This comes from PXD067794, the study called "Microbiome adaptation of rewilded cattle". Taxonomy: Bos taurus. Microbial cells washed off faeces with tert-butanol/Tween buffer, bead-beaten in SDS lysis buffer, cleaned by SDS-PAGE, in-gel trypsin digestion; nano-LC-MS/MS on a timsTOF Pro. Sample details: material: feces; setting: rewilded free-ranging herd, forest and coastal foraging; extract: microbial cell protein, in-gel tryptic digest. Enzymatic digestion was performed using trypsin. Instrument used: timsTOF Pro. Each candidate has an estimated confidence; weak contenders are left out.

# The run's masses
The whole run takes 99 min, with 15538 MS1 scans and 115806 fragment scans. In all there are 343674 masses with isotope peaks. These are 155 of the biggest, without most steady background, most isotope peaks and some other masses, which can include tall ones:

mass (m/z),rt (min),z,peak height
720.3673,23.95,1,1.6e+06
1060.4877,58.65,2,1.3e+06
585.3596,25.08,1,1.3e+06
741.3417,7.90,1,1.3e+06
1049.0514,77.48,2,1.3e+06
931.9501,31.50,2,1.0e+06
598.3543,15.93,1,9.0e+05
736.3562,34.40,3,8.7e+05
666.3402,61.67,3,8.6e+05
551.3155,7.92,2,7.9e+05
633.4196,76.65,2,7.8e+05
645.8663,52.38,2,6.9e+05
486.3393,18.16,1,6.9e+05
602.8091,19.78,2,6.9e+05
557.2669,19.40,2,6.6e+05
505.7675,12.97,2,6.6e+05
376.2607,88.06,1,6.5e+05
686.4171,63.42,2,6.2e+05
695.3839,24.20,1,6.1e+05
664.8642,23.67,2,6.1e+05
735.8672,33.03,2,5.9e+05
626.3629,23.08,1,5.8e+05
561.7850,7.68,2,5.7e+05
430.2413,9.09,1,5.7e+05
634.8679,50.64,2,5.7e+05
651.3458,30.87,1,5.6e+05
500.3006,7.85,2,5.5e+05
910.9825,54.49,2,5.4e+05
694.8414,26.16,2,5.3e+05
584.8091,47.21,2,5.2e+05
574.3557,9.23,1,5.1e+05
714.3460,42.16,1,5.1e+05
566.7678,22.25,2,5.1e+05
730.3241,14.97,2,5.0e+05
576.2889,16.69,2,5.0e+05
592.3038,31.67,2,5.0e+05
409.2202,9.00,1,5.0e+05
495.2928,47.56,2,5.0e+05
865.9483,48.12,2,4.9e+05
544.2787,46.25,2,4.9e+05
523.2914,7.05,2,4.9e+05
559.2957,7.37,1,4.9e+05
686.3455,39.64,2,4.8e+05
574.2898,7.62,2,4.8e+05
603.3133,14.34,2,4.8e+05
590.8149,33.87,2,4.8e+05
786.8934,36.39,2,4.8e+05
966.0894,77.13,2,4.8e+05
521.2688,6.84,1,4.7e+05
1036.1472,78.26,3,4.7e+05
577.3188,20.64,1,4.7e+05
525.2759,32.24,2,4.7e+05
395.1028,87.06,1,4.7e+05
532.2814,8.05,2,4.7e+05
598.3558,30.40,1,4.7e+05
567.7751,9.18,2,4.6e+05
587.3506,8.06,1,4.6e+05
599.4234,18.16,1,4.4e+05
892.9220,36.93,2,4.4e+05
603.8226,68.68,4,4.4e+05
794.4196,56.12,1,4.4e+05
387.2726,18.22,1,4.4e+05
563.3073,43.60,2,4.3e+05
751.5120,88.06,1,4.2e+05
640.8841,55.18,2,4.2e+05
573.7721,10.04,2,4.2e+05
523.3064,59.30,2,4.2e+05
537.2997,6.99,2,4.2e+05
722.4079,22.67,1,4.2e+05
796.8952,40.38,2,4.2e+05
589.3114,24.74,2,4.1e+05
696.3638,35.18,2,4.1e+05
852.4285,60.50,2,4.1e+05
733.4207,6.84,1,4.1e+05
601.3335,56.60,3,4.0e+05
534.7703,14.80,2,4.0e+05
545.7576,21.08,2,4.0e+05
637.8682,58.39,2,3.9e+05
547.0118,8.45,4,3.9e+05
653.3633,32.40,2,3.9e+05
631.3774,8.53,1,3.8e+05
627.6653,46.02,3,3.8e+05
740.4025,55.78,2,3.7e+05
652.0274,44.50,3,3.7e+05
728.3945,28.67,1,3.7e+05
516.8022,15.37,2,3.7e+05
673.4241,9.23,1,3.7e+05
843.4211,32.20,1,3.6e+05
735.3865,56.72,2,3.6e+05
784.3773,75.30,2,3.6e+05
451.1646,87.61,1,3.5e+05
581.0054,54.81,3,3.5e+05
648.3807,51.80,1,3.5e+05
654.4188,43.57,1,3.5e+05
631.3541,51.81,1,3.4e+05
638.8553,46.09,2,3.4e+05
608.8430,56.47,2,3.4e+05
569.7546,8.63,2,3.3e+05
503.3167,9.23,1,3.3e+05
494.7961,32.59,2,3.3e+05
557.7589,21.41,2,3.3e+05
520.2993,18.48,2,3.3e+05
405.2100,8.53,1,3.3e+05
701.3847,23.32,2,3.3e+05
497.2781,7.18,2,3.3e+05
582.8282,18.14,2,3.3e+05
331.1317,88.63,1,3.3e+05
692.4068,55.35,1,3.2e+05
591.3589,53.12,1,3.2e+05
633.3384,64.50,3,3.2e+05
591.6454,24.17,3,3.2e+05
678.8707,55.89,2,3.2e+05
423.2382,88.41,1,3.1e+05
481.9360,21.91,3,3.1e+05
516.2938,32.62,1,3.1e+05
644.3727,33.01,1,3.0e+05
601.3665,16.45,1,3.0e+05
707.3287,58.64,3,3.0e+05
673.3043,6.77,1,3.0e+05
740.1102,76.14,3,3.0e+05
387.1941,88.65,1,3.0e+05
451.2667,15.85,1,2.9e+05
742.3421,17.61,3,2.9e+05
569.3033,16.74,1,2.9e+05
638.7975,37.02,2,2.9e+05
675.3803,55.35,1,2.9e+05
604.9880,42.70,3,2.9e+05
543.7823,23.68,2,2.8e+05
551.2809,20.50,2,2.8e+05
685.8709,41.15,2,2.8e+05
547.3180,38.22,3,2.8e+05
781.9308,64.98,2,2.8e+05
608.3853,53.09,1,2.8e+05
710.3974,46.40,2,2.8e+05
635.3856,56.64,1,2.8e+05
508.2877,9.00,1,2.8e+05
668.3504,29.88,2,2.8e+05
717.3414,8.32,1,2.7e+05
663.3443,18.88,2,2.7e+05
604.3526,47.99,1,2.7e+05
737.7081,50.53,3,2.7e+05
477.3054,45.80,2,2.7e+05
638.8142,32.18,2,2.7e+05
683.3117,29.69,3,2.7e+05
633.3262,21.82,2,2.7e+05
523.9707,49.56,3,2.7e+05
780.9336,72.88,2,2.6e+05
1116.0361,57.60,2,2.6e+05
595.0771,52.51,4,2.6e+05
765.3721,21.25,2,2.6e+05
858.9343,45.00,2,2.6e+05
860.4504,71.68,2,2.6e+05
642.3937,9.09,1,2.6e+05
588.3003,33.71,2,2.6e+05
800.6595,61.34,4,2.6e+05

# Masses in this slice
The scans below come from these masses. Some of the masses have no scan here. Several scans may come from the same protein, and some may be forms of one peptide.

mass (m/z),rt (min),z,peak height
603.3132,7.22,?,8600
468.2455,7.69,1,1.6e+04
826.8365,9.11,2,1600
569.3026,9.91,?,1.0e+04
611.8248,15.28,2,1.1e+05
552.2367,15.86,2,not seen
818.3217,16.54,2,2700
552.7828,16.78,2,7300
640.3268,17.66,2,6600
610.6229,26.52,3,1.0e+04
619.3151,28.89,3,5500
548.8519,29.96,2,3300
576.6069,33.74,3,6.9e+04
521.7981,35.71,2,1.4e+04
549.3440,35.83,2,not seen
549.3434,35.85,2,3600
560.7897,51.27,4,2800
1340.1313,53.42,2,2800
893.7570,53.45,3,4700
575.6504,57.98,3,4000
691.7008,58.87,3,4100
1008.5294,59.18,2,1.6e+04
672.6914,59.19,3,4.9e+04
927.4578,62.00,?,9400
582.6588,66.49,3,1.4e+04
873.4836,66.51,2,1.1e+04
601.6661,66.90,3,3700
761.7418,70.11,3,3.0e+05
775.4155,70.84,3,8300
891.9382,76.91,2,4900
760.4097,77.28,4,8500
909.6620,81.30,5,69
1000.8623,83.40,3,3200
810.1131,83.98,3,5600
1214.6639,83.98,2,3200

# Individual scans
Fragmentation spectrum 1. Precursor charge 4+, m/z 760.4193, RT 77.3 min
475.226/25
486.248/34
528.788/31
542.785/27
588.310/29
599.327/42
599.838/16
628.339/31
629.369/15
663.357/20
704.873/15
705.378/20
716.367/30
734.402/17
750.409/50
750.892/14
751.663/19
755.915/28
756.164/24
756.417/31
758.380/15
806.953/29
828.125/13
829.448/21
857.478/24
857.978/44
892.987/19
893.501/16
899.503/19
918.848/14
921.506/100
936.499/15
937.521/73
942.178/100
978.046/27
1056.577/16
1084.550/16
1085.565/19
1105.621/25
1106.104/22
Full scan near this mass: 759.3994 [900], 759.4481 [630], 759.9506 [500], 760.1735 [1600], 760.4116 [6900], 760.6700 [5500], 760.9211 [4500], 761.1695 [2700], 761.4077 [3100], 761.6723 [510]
Likeliest peptide: TIEDLRDQILGATIENSKIVLQIDNAR (highly likely, 90%)
Labelled peaks: 475.23: y4, 588.31: y5, 716.37: y6, 829.45: y7, 750.41: y13++, 806.95: y14++, 857.48: y15++, 892.99: y16++, 921.51: y17++, 978.05: y18++, 942.18: y25+++, 486.25: b8++, 1084.55: b9, 542.79: b9++, 599.33: b10++, 663.36: b12++, 704.87: b13-H2O++, 755.92: precursor-H2O++++, 756.16: precursor-NH3++++, 705.38: b13-H2O++ isotope, 756.42: precursor-NH3++++ isotope, 857.98: y15++ isotope

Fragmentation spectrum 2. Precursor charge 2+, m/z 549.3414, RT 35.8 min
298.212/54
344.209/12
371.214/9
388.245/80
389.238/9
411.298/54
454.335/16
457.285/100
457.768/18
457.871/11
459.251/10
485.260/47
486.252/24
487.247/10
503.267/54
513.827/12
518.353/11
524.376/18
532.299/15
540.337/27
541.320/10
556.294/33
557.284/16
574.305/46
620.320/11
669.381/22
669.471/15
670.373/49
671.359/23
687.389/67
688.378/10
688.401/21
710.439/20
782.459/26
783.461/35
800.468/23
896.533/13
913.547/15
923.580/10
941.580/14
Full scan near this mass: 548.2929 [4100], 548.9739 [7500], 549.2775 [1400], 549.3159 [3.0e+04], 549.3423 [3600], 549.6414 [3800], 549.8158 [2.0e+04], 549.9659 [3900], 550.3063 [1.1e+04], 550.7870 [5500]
Likeliest peptide: ALLILAN(+0.98)GRR (almost certain, 99%)
Labelled peaks: 388.25: y3, 503.27: y4, 574.31: y5, 687.39: y6, 800.47: y7, 913.55: y8, 457.29: y8++, 513.83: y9++, 298.21: b3, 411.30: b4, 524.38: b5, 710.44: b7, 923.58: b9, 371.21: y3-NH3, 485.26: y4-H2O, 557.28: y5-NH3, 670.37: y6-NH3, 783.46: y7-NH3, 896.53: y8-NH3, 540.34: precursor-H2O++

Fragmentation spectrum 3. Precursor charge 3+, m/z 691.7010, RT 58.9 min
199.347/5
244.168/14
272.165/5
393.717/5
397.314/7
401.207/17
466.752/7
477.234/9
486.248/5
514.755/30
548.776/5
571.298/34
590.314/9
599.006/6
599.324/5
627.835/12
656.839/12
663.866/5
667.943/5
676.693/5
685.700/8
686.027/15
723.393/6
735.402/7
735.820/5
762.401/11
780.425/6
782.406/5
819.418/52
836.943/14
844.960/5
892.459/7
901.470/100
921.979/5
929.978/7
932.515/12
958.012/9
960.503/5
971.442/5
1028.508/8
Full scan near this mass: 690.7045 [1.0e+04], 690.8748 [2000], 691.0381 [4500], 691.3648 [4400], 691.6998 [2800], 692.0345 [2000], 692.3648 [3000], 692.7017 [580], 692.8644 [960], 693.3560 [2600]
Likeliest peptide: (+57.02)-TIEDLRDQILGATIENSK (more likely than not, 75%); alternatively another sequence or form (less likely, 25%)
Labelled peaks: 477.23: y4, 590.31: y5, 762.40: y7, 819.42: y8, 932.52: y9, 466.75: y9++, 836.94: y15++, 901.47: y16++, 958.01: y17++, 272.17: b2, 401.21: b3, 1028.51: b8, 514.76: b8++, 571.30: b9++, 627.84: b10++, 892.46: y16-H2O++, 244.17: a2, 685.70: precursor-H2O+++, 686.03: precursor-NH3+++

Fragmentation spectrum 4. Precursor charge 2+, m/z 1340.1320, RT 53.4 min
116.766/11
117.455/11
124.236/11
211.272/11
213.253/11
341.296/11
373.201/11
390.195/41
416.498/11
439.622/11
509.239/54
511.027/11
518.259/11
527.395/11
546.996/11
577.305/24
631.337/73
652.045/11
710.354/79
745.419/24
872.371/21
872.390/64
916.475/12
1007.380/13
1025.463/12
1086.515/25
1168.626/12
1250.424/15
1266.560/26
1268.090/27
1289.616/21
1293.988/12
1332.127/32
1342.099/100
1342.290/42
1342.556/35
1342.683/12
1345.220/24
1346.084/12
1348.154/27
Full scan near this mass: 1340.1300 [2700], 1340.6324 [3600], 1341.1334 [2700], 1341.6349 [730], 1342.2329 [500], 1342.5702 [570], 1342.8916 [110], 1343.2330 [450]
Likeliest peptide: FVSSSSGGYGGGYGGALATSDGLLAGNEK (about even, 60%); alternatively another sequence or form (about even, 40%)
Labelled peaks: 390.20: y3, 518.26: y5, 631.34: y6, 916.48: y9, 1086.52: y24++, 872.37: b9, 1342.68: y14-NH3

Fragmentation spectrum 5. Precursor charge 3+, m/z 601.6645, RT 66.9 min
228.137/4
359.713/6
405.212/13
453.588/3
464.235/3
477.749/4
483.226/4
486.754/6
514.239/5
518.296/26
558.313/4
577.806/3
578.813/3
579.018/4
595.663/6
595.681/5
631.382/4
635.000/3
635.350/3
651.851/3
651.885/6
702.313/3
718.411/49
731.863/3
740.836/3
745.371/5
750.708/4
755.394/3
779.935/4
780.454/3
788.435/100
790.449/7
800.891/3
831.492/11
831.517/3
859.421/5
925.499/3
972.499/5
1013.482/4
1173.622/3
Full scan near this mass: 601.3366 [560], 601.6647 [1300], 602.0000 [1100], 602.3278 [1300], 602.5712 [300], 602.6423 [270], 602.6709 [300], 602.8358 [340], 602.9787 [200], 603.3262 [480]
Likeliest peptide: (+57.02)-GIGTDEKTLISILTER (more likely than not, 65%); alternatively another sequence or form (less likely, 35%)
Labelled peaks: 405.21: y3, 518.30: y4, 631.38: y5, 718.41: y6, 359.71: y6++, 831.49: y7, 651.89: y11++, 788.44: y14++, 228.14: b2, 859.42: b8, 972.50: b9, 486.75: b9++, 779.94: y14-NH3++, 483.23: b5-H2O, 477.75: b9-H2O++, 577.81: b11-H2O++, 595.66: precursor-H2O+++

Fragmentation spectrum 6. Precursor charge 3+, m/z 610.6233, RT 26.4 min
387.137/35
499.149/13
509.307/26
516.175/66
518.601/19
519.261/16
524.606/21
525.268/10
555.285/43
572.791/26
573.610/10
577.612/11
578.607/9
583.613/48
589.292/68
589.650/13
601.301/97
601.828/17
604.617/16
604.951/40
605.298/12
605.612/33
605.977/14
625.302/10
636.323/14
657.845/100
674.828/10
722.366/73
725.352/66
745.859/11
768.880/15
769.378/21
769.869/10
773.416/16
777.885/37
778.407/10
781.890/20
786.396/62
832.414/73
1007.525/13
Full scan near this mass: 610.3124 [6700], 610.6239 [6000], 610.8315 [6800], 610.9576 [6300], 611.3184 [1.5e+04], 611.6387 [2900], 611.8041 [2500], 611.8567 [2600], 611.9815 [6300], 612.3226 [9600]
Likeliest peptide: (-17.03)-QM(+15.99)QEIGHAYYTAYKK (almost certain, 99%)
Labelled peaks: 509.31: y4, 773.42: y6, 1007.53: y8, 572.79: y9++, 601.30: y10++, 657.85: y11++, 722.37: y12++, 786.40: y13++, 573.61: y14+++, 387.14: b3, 516.18: b4, 777.89: y13-NH3++, 499.15: b4-NH3, 589.29: precursor-CH4SO+++, 604.62: precursor-H2O+++, 604.95: precursor-NH3+++

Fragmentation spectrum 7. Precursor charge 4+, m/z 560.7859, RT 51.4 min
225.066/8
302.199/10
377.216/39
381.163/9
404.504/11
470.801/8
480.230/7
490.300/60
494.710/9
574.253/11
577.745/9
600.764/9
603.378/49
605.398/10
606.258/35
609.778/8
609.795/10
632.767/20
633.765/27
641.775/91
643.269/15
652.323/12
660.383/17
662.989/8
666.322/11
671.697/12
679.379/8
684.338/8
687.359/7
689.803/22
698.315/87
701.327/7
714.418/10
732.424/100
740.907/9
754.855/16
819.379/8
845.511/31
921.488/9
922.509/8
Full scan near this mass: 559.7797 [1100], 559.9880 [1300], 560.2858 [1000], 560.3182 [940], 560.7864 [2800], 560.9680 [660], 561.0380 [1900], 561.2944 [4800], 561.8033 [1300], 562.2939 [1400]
Likeliest peptide: KSM(+15.99)KGM(+15.99)GTNEDALIEILTTR (highly likely, 90%)
Labelled peaks: 377.22: y3, 490.30: y4, 603.38: y5, 302.20: y5++, 732.42: y6, 845.51: y7, 606.26: b11++, 404.50: b11+++, 641.78: b12++, 698.32: b13++, 754.86: b14++, 819.38: b15++, 714.42: y6-H2O, 470.80: y8-H2O++, 632.77: b12-H2O++, 689.80: b13-NH3++

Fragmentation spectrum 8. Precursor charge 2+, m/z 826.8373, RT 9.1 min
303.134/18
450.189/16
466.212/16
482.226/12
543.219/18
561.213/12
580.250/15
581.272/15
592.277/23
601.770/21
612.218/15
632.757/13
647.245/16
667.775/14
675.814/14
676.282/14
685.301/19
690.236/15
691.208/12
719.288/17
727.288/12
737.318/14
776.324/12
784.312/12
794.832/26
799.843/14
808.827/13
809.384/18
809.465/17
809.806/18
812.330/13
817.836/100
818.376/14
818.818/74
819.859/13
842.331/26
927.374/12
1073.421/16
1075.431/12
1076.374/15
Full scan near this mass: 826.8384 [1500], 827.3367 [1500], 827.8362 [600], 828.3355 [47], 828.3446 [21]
Likeliest peptide: QSSSTSSFGGM(+15.99)GGGSM(+15.99)R (almost certain, 99%)
Labelled peaks: 466.21: y4, 580.25: y6, 727.29: y7, 784.31: y8, 1075.43: y11, 719.29: y15++, 303.13: b3, 812.33: b8, 1073.42: b11, 561.21: b6-NH3, 817.84: precursor-H2O++

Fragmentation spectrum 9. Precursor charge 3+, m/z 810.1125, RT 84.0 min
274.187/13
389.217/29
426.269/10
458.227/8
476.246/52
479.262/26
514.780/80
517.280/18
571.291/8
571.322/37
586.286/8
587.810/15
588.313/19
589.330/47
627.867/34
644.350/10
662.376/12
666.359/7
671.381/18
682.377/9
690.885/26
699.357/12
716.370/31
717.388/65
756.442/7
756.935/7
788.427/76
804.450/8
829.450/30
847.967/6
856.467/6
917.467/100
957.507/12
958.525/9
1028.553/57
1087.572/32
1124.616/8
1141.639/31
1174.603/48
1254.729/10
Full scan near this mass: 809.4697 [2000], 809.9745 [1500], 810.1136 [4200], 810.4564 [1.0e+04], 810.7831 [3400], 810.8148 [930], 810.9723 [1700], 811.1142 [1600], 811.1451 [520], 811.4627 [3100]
Likeliest peptide: FGAQLAQIQALISGIEAQLSDVR (almost certain, 99%)
Labelled peaks: 274.19: y2, 389.22: y3, 476.25: y4, 589.33: y5, 717.39: y6, 788.43: y7, 917.47: y8, 1087.57: y10, 1174.60: y11, 587.81: y11++, 644.35: y12++, 517.28: b5, 588.31: b6, 716.37: b7, 829.45: b8, 957.51: b9, 1028.55: b10, 1141.64: b11, 1254.73: b12, 571.32: y5-H2O, 847.97: y16-H2O++, 571.29: b6-NH3, 1124.62: b11-NH3, 426.27: LAQI internal

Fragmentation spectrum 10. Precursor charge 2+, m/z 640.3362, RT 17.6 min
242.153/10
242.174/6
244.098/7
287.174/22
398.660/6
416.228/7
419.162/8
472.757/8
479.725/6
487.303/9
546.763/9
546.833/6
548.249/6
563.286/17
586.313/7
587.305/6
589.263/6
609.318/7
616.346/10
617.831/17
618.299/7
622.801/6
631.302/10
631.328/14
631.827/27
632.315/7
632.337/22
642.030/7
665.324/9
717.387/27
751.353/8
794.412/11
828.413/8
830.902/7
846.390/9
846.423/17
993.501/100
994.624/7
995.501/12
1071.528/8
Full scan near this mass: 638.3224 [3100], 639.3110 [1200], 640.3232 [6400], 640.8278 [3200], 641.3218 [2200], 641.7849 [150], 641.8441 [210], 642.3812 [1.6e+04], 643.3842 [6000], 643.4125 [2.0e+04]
Likeliest peptide: (+57.02)-TKFETEQALR (about even, 50%); alternatively TK(+57.02)FETEQALR (less likely, 20%); alternatively another sequence or form (less likely, 30%)
Labelled peaks (best match): 487.30: y4, 616.35: y5, 717.39: y6, 846.42: y7, 993.50: y8, 287.17: b2, 563.29: b4, 828.41: y7-H2O, 416.23: b3-H2O, 631.33: precursor-H2O++, 631.83: precursor-NH3++

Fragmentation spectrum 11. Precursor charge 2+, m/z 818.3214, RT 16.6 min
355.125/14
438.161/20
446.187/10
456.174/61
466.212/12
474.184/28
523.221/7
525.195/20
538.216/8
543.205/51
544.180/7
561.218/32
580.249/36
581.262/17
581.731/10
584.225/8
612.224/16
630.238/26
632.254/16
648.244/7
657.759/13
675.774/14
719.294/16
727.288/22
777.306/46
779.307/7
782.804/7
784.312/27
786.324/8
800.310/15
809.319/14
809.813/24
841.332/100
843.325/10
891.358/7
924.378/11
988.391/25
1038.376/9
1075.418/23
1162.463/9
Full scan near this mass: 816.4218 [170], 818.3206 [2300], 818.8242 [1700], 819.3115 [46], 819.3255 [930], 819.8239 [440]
Relative to scan 8, this peptide measures about 17.03 Da lighter. The peaks in common include that scan's y4, y6, y7, y8, y11 and y15++.
Likeliest peptide: (-17.03)-QSSSTSSFGGM(+15.99)GGGSM(+15.99)R (almost certain, 99%)
Labelled peaks: 466.21: y4, 523.22: y5, 580.25: y6, 727.29: y7, 784.31: y8, 841.33: y9, 988.39: y10, 1075.42: y11, 538.22: y11++, 1162.46: y12, 581.73: y12++, 632.25: y13++, 675.77: y14++, 719.29: y15++, 474.18: b5, 561.22: b6, 648.24: b7, 355.13: b4-H2O, 456.17: b5-H2O, 543.21: b6-H2O, 544.18: b6-NH3, 630.24: b7-H2O, 777.31: b8-H2O, 891.36: b10-H2O, 1038.38: b11-H2O, 446.19: a5, 786.32: precursor-CH4SO++, 809.32: precursor-H2O++, 809.81: precursor-NH3++

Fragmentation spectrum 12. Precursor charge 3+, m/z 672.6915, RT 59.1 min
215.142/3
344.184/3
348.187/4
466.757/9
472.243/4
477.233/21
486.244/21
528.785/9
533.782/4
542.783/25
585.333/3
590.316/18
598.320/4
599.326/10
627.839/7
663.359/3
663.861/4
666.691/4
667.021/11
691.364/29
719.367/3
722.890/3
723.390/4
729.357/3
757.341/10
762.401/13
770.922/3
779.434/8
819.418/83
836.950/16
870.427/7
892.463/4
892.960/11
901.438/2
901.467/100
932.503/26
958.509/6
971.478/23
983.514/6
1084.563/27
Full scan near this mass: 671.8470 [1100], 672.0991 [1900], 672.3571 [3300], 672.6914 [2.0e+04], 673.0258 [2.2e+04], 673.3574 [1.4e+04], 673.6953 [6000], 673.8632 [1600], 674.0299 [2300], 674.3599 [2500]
Relative to scan 1, this peptide measures about 1022.60 Da lighter. Recurring here: that scan's b8++, b9, b9++, b10++ and b12++. Shifted by that mass, divided by the ion's charge: that scan's y18++ to 466.76 (y9++ here).
Likeliest peptide: TIEDLRDQILGATIENSK (almost certain, 99%)
Labelled peaks: 348.19: y3, 477.23: y4, 590.32: y5, 691.36: y6, 762.40: y7, 819.42: y8, 932.50: y9, 466.76: y9++, 722.89: y13++, 779.43: y14++, 836.95: y15++, 901.47: y16++, 215.14: b2, 344.18: b3, 971.48: b8, 486.24: b8++, 1084.56: b9, 542.78: b9++, 599.33: b10++, 627.84: b11++, 663.36: b12++, 770.92: y14-NH3++, 892.46: y16-H2O++, 892.96: y16-NH3++, 533.78: b9-H2O++, 666.69: precursor-H2O+++, 667.02: precursor-NH3+++, 663.86: b12++ isotope, 723.39: y13++ isotope

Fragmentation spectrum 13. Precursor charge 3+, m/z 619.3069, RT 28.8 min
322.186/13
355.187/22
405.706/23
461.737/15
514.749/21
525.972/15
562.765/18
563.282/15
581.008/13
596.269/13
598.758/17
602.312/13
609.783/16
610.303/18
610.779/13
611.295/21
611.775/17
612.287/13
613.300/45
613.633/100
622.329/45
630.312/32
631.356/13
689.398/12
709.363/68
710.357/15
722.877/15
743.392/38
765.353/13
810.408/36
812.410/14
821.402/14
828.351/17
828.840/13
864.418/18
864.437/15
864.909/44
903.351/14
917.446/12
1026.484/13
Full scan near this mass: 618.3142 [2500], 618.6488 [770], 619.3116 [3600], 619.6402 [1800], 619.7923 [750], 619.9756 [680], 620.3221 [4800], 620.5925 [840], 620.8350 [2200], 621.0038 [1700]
Likeliest peptide: KSLGDEISSETSGDFRK (almost certain, 99%)
Labelled peaks: 622.33: y5, 709.36: y6, 355.19: y6++, 810.41: y7, 405.71: y7++, 1026.48: y9, 864.42: y16++, 630.31: b6, 743.39: b7, 917.45: b9, 612.29: b6-H2O, 812.41: b8-H2O, 514.75: b10-H2O++, 602.31: a6, 613.30: precursor-H2O+++, 613.63: precursor-NH3+++

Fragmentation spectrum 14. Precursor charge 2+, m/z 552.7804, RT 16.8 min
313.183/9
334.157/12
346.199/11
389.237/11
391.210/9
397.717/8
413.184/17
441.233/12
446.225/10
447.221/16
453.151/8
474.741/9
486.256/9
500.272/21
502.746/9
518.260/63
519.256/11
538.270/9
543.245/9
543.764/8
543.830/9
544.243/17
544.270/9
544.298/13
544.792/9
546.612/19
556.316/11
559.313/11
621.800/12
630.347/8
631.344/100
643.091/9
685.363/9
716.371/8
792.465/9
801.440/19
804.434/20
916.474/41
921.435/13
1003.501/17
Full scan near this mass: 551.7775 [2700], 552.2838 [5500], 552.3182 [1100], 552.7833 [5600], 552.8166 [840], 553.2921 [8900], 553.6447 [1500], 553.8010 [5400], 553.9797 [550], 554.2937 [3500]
Likeliest peptide: TSDGLLAGNEK (almost certain, 99%)
Labelled peaks: 447.22: y4, 518.26: y5, 631.34: y6, 801.44: y8, 916.47: y9, 1003.50: y10, 544.27: precursor-NH3++

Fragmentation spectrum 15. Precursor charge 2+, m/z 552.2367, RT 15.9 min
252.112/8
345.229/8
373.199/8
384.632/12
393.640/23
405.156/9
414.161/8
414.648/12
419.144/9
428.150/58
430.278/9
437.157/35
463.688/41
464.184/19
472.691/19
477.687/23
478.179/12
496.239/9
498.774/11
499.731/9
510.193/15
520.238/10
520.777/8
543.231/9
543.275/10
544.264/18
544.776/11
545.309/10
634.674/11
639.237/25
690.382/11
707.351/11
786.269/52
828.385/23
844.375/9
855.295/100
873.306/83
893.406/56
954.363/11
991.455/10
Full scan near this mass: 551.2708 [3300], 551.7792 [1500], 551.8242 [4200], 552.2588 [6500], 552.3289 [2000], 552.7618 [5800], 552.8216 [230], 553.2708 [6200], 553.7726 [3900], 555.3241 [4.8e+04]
Likeliest peptide: NHEEEM(+15.99)SVL (highly likely, 95%)
Labelled peaks: 252.11: b2, 510.19: b4, 639.24: b5, 786.27: b6, 393.64: b6++, 873.31: b7, 437.16: b7++, 384.63: b6-H2O++, 855.30: b7-H2O, 428.15: b7-H2O++, 954.36: b8-H2O, 477.69: b8-H2O++, 478.18: b8-NH3++, 520.24: precursor-CH4SO++, 543.23: precursor-H2O++

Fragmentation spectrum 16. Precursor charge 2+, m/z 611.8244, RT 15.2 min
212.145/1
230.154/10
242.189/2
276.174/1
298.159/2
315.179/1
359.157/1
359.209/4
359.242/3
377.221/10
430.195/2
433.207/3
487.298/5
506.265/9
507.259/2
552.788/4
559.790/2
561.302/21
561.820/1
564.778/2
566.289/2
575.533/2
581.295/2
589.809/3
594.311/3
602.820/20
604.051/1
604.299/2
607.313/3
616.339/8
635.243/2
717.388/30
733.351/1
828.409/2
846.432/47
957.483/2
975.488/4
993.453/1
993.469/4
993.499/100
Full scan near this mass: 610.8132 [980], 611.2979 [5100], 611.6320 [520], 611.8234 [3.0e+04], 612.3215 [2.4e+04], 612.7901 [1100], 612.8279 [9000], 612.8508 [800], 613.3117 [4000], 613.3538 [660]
Likeliest peptide: TKFETEQALR (almost certain, 99%)
Labelled peaks: 359.24: y3, 487.30: y4, 616.34: y5, 717.39: y6, 846.43: y7, 993.50: y8, 561.30: y9++, 230.15: b2, 377.22: b3, 506.27: b4, 607.31: b5, 828.41: y7-H2O, 975.49: y8-H2O, 552.79: y9-NH3++, 359.21: b3-H2O, 602.82: precursor-H2O++, 359.16: TEQ internal, 430.20: TEQA internal

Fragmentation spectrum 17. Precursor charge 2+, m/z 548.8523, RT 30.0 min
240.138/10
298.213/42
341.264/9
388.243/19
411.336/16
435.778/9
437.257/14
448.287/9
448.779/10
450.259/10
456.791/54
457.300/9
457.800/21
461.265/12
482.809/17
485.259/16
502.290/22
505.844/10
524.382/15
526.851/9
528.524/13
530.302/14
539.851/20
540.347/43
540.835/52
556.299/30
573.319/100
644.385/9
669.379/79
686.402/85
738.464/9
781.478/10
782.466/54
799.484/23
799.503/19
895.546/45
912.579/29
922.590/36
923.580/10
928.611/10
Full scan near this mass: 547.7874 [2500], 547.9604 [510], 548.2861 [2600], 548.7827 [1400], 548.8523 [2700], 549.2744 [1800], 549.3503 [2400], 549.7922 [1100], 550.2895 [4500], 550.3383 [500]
Relative to scan 2, the neutral mass is about 0.98 Da lighter. Recurring here: that scan's b3, b5 and y3. Shifted by that mass: that scan's b9 to 922.59, y4 to 502.29, y5 to 573.32, y6 to 686.40, y7 to 799.48.
Likeliest peptide: ALLILANGRR (almost certain, 99%)
Labelled peaks: 388.24: y3, 502.29: y4, 573.32: y5, 686.40: y6, 799.48: y7, 912.58: y8, 456.79: y8++, 298.21: b3, 524.38: b5, 922.59: b9, 485.26: y4-NH3, 556.30: y5-NH3, 669.38: y6-NH3, 782.47: y7-NH3, 895.55: y8-NH3, 539.85: precursor-H2O++, 540.35: precursor-NH3++

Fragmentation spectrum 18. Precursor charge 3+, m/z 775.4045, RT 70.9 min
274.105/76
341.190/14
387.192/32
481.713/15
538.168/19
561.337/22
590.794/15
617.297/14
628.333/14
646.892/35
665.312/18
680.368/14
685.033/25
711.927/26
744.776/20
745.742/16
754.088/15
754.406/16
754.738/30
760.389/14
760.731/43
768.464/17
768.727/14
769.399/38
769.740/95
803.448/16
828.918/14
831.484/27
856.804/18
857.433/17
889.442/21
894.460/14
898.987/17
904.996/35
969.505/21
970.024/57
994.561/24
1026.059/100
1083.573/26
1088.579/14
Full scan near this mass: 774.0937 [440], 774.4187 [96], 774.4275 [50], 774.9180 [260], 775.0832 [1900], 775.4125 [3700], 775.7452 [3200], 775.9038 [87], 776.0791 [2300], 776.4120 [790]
Likeliest peptide: (+57.02)-TDLEM(+15.99)QIEGLKEELAYLKK (less likely, 30%); alternatively another sequence or form (more likely than not, 70%)
Labelled peaks: 561.34: y9++, 831.48: y14++, 905.00: y15++, 969.51: y16++, 1026.06: y17++, 1083.57: y18++, 274.11: b2, 387.19: b3, 769.40: precursor-H2O+++, 769.74: precursor-NH3+++

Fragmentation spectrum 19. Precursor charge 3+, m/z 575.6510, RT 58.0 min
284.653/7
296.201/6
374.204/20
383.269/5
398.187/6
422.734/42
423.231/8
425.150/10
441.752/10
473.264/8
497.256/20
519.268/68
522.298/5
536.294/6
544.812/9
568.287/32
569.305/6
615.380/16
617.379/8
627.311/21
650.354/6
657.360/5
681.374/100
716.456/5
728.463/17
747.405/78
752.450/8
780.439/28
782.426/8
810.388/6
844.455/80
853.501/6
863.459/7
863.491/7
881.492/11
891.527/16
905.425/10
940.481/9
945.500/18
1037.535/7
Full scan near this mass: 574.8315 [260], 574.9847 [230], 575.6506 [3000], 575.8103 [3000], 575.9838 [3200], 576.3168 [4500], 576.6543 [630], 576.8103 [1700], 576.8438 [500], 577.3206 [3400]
Likeliest peptide: HLM(+15.99)VALVTPPAVFDAK (almost certain, 99%)
Labelled peaks: 650.35: y6, 747.41: y7, 374.20: y7++, 844.46: y8, 422.73: y8++, 945.50: y9, 473.26: y9++, 398.19: b3, 497.26: b4, 568.29: b5, 284.65: b5++, 681.37: b6, 780.44: b7, 881.49: b8, 617.38: b6-CH4SO, 863.49: b8-H2O, 752.45: a7, 853.50: a8, 383.27: VALV internal, 627.31: PPAVFD internal

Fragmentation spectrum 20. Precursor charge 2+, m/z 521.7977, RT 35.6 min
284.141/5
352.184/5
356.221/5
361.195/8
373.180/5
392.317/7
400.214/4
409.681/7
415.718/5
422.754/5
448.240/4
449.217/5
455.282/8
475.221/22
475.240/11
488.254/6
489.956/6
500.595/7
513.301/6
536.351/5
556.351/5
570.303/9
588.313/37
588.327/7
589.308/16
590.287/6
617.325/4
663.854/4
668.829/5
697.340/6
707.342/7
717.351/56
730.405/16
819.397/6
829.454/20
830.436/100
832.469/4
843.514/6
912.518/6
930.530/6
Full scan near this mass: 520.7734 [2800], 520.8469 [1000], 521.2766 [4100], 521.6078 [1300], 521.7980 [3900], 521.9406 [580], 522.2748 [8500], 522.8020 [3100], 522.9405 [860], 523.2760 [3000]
Likeliest peptide: VILEIDNAR (less likely, 35%); alternatively IVLQ(+0.98)IDNAR (less likely, 35%); alternatively another sequence or form (less likely, 30%)
Labelled peaks (best match): 475.22: y4, 588.31: y5, 717.35: y6, 830.44: y7, 415.72: y7++, 455.28: b4, 570.30: y5-H2O

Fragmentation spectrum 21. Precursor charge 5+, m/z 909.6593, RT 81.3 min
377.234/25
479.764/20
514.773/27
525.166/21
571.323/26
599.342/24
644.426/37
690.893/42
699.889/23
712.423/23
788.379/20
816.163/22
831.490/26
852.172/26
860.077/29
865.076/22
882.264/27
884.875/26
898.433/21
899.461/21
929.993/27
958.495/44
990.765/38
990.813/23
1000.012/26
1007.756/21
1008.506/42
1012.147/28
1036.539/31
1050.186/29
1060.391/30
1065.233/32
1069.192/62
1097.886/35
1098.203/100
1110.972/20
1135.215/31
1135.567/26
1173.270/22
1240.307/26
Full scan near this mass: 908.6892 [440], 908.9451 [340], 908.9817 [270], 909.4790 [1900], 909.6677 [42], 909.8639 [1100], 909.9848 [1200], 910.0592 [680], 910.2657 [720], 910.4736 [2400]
Likeliest peptide: FGAQLAQIQALISGIEAQLSDVRADTERQNQEYQHLM(+15.99)DIK (about even, 60%); alternatively another sequence or form (about even, 40%)
Labelled peaks: 1135.22: y29+++

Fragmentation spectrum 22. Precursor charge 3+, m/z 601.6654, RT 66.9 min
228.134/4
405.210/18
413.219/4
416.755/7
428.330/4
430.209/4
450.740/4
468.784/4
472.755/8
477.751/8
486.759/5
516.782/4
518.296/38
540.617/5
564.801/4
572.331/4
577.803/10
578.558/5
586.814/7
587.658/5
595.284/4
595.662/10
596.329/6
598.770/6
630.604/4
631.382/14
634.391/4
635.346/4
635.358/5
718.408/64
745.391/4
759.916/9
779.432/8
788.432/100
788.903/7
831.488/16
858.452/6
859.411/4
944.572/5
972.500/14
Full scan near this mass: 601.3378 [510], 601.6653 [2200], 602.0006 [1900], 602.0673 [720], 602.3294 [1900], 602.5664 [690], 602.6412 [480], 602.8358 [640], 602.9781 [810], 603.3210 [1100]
Likeliest peptide: (+57.02)-GIGTDEKTLISILTER (more likely than not, 65%); alternatively another sequence or form (less likely, 35%)
Labelled peaks: 405.21: y3, 518.30: y4, 631.38: y5, 718.41: y6, 831.49: y7, 944.57: y8, 759.92: y13++, 788.43: y14++, 228.13: b2, 859.41: b8, 430.21: b8++, 972.50: b9, 486.76: b9++, 586.81: b11++, 779.43: y14-H2O++, 477.75: b9-H2O++, 577.80: b11-H2O++, 595.66: precursor-H2O+++

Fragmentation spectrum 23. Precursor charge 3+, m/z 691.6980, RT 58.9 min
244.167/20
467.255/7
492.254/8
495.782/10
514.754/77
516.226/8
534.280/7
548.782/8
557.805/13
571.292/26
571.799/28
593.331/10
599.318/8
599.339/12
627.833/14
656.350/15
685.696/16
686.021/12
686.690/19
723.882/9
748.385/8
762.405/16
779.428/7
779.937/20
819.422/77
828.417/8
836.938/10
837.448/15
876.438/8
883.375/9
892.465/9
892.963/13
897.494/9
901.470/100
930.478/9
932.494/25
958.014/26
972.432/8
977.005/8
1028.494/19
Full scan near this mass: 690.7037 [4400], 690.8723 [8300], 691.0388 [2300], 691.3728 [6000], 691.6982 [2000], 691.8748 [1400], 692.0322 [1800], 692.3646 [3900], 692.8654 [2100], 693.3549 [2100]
Likeliest peptide: (+57.02)-TIEDLRDQILGATIENSK (less likely, 30%); alternatively another sequence or form (more likely than not, 70%)
Labelled peaks: 762.41: y7, 819.42: y8, 932.49: y9, 779.43: y14++, 836.94: y15++, 901.47: y16++, 958.01: y17++, 516.23: b4, 1028.49: b8, 514.75: b8++, 571.29: b9++, 627.83: b10++, 656.35: b11++, 828.42: y15-NH3++, 892.47: y16-H2O++, 892.96: y16-NH3++, 244.17: a2, 685.70: precursor-H2O+++, 686.02: precursor-NH3+++, 571.80: b9++ isotope

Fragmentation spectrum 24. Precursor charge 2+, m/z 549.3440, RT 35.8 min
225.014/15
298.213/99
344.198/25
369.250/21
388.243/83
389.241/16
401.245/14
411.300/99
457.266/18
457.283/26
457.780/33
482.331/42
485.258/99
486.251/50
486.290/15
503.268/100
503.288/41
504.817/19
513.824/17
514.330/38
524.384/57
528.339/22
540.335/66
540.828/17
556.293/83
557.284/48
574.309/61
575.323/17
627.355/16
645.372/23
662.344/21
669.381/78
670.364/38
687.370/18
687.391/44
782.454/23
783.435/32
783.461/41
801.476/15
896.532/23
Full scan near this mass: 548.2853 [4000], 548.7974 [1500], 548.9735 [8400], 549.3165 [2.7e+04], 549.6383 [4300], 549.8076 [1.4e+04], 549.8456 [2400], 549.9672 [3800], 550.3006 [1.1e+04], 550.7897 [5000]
The same precursor as scan 2 and at about the same time. The peaks in common include that scan's b4, b5, y3, y4, y5, y6, y8++ and y9++.
Likeliest peptide: ALLILAN(+0.98)GRR (highly likely, 95%)
Labelled peaks: 388.24: y3, 503.27: y4, 574.31: y5, 687.39: y6, 344.20: y6++, 457.28: y8++, 513.82: y9++, 298.21: b3, 411.30: b4, 524.38: b5, 485.26: y4-H2O, 486.25: y4-NH3, 557.28: y5-NH3, 670.36: y6-NH3, 783.44: y7-NH3, 896.53: y8-NH3, 540.34: precursor-H2O++, 540.83: precursor-NH3++

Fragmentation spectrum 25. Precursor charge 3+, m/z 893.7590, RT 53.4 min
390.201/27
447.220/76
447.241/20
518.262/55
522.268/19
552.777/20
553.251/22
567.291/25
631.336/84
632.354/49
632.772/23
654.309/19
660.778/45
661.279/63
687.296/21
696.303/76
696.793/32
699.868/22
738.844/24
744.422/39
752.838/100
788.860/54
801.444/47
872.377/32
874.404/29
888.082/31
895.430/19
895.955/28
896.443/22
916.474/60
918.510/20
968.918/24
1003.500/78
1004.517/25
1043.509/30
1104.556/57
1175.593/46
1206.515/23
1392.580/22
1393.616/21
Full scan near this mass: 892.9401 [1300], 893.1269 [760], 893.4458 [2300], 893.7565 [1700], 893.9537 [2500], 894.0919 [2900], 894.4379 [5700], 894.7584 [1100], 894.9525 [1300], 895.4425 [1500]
Against scan 14, this peptide measures about 1574.71 Da heavier. Recurring here: scan 14's y4, y5, y6, y8, y9 and y10.
Likeliest peptide: FVSSSSGGYGGGYGGALATSDGLLAGNEK (highly likely, 90%)
Labelled peaks: 390.20: y3, 447.22: y4, 518.26: y5, 631.34: y6, 744.42: y7, 801.44: y8, 916.47: y9, 1003.50: y10, 1104.56: y11, 552.78: y11++, 1175.59: y12, 872.38: b9, 1206.52: b13, 699.87: y15-H2O++, 895.43: y20-H2O++, 888.08: precursor-NH3+++

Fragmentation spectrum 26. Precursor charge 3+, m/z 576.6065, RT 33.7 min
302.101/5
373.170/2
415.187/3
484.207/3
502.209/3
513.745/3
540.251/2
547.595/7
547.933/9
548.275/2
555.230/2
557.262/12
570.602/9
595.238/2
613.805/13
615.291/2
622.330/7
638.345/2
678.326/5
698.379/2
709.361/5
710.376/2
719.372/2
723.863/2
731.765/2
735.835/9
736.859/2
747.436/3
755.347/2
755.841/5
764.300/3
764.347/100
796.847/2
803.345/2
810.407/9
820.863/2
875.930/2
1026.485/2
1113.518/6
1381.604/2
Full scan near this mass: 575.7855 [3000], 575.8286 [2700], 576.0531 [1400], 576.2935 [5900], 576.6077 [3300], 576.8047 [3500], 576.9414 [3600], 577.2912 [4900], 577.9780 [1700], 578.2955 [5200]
Compared with scan 13, the neutral mass is about 128.10 Da lighter. Recurring here: that scan's y5, y6, y7 and y9. Shifted by that mass: scan 13's b6 to 502.21 (b5 here), b7 to 615.29 (b6 here).
Likeliest peptide: SLGDEISSETSGDFRK (almost certain, 99%)
Labelled peaks: 622.33: y5, 709.36: y6, 810.41: y7, 1026.49: y9, 513.75: y9++, 1113.52: y10, 557.26: y10++, 613.81: y11++, 678.33: y12++, 735.84: y13++, 764.35: y14++, 547.60: y15+++, 373.17: b4, 502.21: b5, 615.29: b6, 548.28: y4-NH3, 755.35: y14-H2O++, 755.84: y14-NH3++, 484.21: b5-H2O, 570.60: precursor-H2O+++, 547.93: y15+++ isotope

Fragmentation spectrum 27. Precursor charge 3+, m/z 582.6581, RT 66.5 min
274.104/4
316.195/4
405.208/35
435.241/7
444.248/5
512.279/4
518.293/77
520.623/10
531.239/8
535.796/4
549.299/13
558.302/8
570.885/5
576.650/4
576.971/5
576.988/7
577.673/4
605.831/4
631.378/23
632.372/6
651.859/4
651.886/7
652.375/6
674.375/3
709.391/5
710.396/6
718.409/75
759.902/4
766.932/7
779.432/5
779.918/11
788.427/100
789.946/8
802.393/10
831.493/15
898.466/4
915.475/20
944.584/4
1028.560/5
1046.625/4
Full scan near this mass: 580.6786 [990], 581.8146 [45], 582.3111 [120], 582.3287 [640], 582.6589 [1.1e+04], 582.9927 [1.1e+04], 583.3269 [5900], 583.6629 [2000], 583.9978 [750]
Likeliest peptide: GIGTDEKTLISILTER (almost certain, 99%)
Labelled peaks: 405.21: y3, 518.29: y4, 631.38: y5, 316.20: y5++, 718.41: y6, 831.49: y7, 944.58: y8, 651.89: y11++, 709.39: y12++, 788.43: y14++, 802.39: b8, 915.48: b9, 1028.56: b10, 558.30: b11++, 779.43: y14-H2O++, 779.92: y14-NH3++, 549.30: b11-H2O++, 605.83: b12-H2O++, 576.65: precursor-H2O+++, 576.99: precursor-NH3+++, 274.10: GTD internal

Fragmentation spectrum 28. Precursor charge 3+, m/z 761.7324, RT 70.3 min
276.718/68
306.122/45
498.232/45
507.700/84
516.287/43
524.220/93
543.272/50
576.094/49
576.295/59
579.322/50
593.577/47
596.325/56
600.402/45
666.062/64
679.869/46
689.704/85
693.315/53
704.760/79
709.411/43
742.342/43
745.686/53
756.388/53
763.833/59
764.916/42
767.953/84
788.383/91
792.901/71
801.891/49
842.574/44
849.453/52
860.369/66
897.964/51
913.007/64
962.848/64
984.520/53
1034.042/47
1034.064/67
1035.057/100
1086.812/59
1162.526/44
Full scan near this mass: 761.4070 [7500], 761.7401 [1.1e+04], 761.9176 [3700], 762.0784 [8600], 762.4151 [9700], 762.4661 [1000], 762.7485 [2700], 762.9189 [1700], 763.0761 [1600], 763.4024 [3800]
Likeliest peptide: unassigned

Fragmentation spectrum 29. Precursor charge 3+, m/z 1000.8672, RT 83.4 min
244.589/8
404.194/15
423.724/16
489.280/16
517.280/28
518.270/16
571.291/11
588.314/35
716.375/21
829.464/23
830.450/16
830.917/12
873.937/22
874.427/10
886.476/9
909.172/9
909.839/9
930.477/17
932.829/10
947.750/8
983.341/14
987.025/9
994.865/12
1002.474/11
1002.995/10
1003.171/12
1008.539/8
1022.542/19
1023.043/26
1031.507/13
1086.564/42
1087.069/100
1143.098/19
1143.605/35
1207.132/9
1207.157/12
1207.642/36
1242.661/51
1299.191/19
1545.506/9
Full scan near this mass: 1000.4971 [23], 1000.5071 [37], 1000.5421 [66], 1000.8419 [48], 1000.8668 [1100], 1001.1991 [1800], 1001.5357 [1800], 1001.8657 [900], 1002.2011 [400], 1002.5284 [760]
Relative to scan 9, the neutral mass is about 572.26 Da heavier. Recurring here: scan 9's b5, b6, b7 and b8. Moved by the same mass, divided by the ion's charge: that scan's y11++ to 873.94 (y16++ here), y12++ to 930.48 (y17++ here).
Likeliest peptide: FGAQLAQIQALISGIEAQLSDVRADTER (highly likely, 90%)
Labelled peaks: 423.72: y7++, 873.94: y16++, 930.48: y17++, 987.03: y18++, 1022.54: y19++, 1086.56: y20++, 1143.10: y21++, 1207.13: y22++, 1242.66: y23++, 1299.19: y24++, 932.83: y26+++, 404.19: b4, 517.28: b5, 588.31: b6, 716.38: b7, 829.46: b8, 571.29: b6-NH3, 489.28: a5, 994.87: precursor-H2O+++, 1023.04: y19++ isotope, 1087.07: y20++ isotope, 1143.61: y21++ isotope

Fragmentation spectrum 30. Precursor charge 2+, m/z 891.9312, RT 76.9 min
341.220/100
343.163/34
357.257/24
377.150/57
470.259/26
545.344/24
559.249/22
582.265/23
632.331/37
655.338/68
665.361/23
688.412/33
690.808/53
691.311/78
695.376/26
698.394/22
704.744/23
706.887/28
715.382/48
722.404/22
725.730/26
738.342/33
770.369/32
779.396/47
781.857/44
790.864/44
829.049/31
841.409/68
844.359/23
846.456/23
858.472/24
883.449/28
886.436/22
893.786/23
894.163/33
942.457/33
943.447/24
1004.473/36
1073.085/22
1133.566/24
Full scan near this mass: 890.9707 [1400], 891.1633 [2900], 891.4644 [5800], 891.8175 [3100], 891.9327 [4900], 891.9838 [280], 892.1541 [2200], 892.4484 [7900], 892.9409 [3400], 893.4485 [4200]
Likeliest peptide: NLLEGQDAYFNDLSLA (highly likely, 90%)
Labelled peaks: 632.33: y6, 779.40: y7, 942.46: y8, 341.22: b3, 470.26: b4, 655.34: b6, 770.37: b7, 841.41: b8, 1004.47: b9, 343.16: NDL internal, 377.15: FND internal

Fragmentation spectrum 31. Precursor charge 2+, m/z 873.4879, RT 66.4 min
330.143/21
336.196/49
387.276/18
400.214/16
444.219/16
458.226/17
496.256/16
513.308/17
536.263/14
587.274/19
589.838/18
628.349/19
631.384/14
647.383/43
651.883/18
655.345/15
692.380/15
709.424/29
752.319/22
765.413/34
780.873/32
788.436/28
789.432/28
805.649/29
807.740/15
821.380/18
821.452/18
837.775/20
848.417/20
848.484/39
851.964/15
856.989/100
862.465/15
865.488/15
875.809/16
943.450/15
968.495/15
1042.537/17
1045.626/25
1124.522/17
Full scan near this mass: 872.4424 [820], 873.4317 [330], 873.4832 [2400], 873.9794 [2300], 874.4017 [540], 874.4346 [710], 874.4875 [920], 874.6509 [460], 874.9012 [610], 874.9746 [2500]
The same neutral mass as scan 27, at another charge and at about the same time. Shared peaks include scan 27's y5, y11++ and y14++.
Likeliest peptide: GIGTDEKTLISILTER (highly likely, 90%)
Labelled peaks: 631.38: y5, 1045.63: y9, 651.88: y11++, 788.44: y14++

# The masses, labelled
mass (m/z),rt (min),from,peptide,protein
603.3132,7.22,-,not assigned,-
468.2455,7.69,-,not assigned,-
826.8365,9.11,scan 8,QSSSTSSFGGM(+15.99)GGGSM(+15.99)R,KRT19 (or a close relative)
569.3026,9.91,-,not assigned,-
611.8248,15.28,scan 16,TKFETEQALR,KRT19 (or a close relative)
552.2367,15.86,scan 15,NHEEEM(+15.99)SVL,KRT19 (or a close relative)
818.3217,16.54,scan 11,(-17.03)-QSSSTSSFGGM(+15.99)GGGSM(+15.99)R,KRT19 (or a close relative)
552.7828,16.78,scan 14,TSDGLLAGNEK,KRT19 (or a close relative)
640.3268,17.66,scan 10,(+57.02)-TKFETEQALR (uncertain),"KRT19 (or a close relative), if the peptide is right"
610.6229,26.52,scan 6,(-17.03)-QM(+15.99)QEIGHAYYTAYKK,ANXA3
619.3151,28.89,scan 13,KSLGDEISSETSGDFRK,ANXA3
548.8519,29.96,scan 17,ALLILANGRR,ANXA3
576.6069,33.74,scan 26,SLGDEISSETSGDFRK,ANXA3
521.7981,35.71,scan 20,VILEIDNAR (only a guess),"a variant or close relative of KRT19, if the peptide is right"
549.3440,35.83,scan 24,ALLILAN(+0.98)GRR,ANXA3
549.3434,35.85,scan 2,ALLILAN(+0.98)GRR,ANXA3
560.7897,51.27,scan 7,KSM(+15.99)KGM(+15.99)GTNEDALIEILTTR,ANXA3
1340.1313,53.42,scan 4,FVSSSSGGYGGGYGGALATSDGLLAGNEK (uncertain),"KRT19 (or a close relative), if the peptide is right"
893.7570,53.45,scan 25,FVSSSSGGYGGGYGGALATSDGLLAGNEK,KRT19 (or a close relative)
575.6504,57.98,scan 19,HLM(+15.99)VALVTPPAVFDAK,ANXA3
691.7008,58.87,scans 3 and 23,(+57.02)-TIEDLRDQILGATIENSK (uncertain),"KRT19 (or a close relative), if the peptide is right"
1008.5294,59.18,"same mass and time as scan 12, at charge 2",TIEDLRDQILGATIENSK,KRT19 (or a close relative)
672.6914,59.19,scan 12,TIEDLRDQILGATIENSK,KRT19 (or a close relative)
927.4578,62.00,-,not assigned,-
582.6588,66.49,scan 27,GIGTDEKTLISILTER,ANXA3
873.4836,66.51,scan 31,GIGTDEKTLISILTER,ANXA3
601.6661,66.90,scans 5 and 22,(+57.02)-GIGTDEKTLISILTER (uncertain),"ANXA3, if the peptide is right"
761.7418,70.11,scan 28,not assigned,-
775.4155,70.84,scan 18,(+57.02)-TDLEM(+15.99)QIEGLKEELAYLKK (only a guess),"KRT19 (or a close relative), if the peptide is right"
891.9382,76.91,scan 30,NLLEGQDAYFNDLSLA,KRT19 (or a close relative)
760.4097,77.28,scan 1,TIEDLRDQILGATIENSKIVLQIDNAR,KRT19 (or a close relative)
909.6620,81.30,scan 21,FGAQLAQIQALISGIEAQLSDVRADTERQNQEYQHLM(+15.99)DIK (uncertain),"KRT19 (or a close relative), if the peptide is right"
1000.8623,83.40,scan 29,FGAQLAQIQALISGIEAQLSDVRADTER,KRT19 (or a close relative)
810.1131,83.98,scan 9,FGAQLAQIQALISGIEAQLSDVR,KRT19 (or a close relative)
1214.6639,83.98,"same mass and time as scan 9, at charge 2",FGAQLAQIQALISGIEAQLSDVR,KRT19 (or a close relative)

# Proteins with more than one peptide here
- Scans 1, 8, 9, 11, 12, 14, 15, 16, 25, 29 and 30: 10 peptides of Keratin, type I cytoskeletal 19 (KRT19, P08728). These scans cover residues 8-24, 52-80, 132-158, 166-175, 216-224, 330-357 and 381-396 of its 399 residues. 1 of the peptides could also come from a close relative. Scans 3, 4, 10, 18, 20, 21 and 23 may belong here too.
- Scans 2, 6, 7, 13, 17, 19, 24, 26, 27 and 31: 7 peptides of Annexin A3 (ANXA3, Q3SWX7). These scans cover residues 33-48, 82-97, 101-120 and 124-164 of its 323 residues. Scans 5 and 22 may belong here too.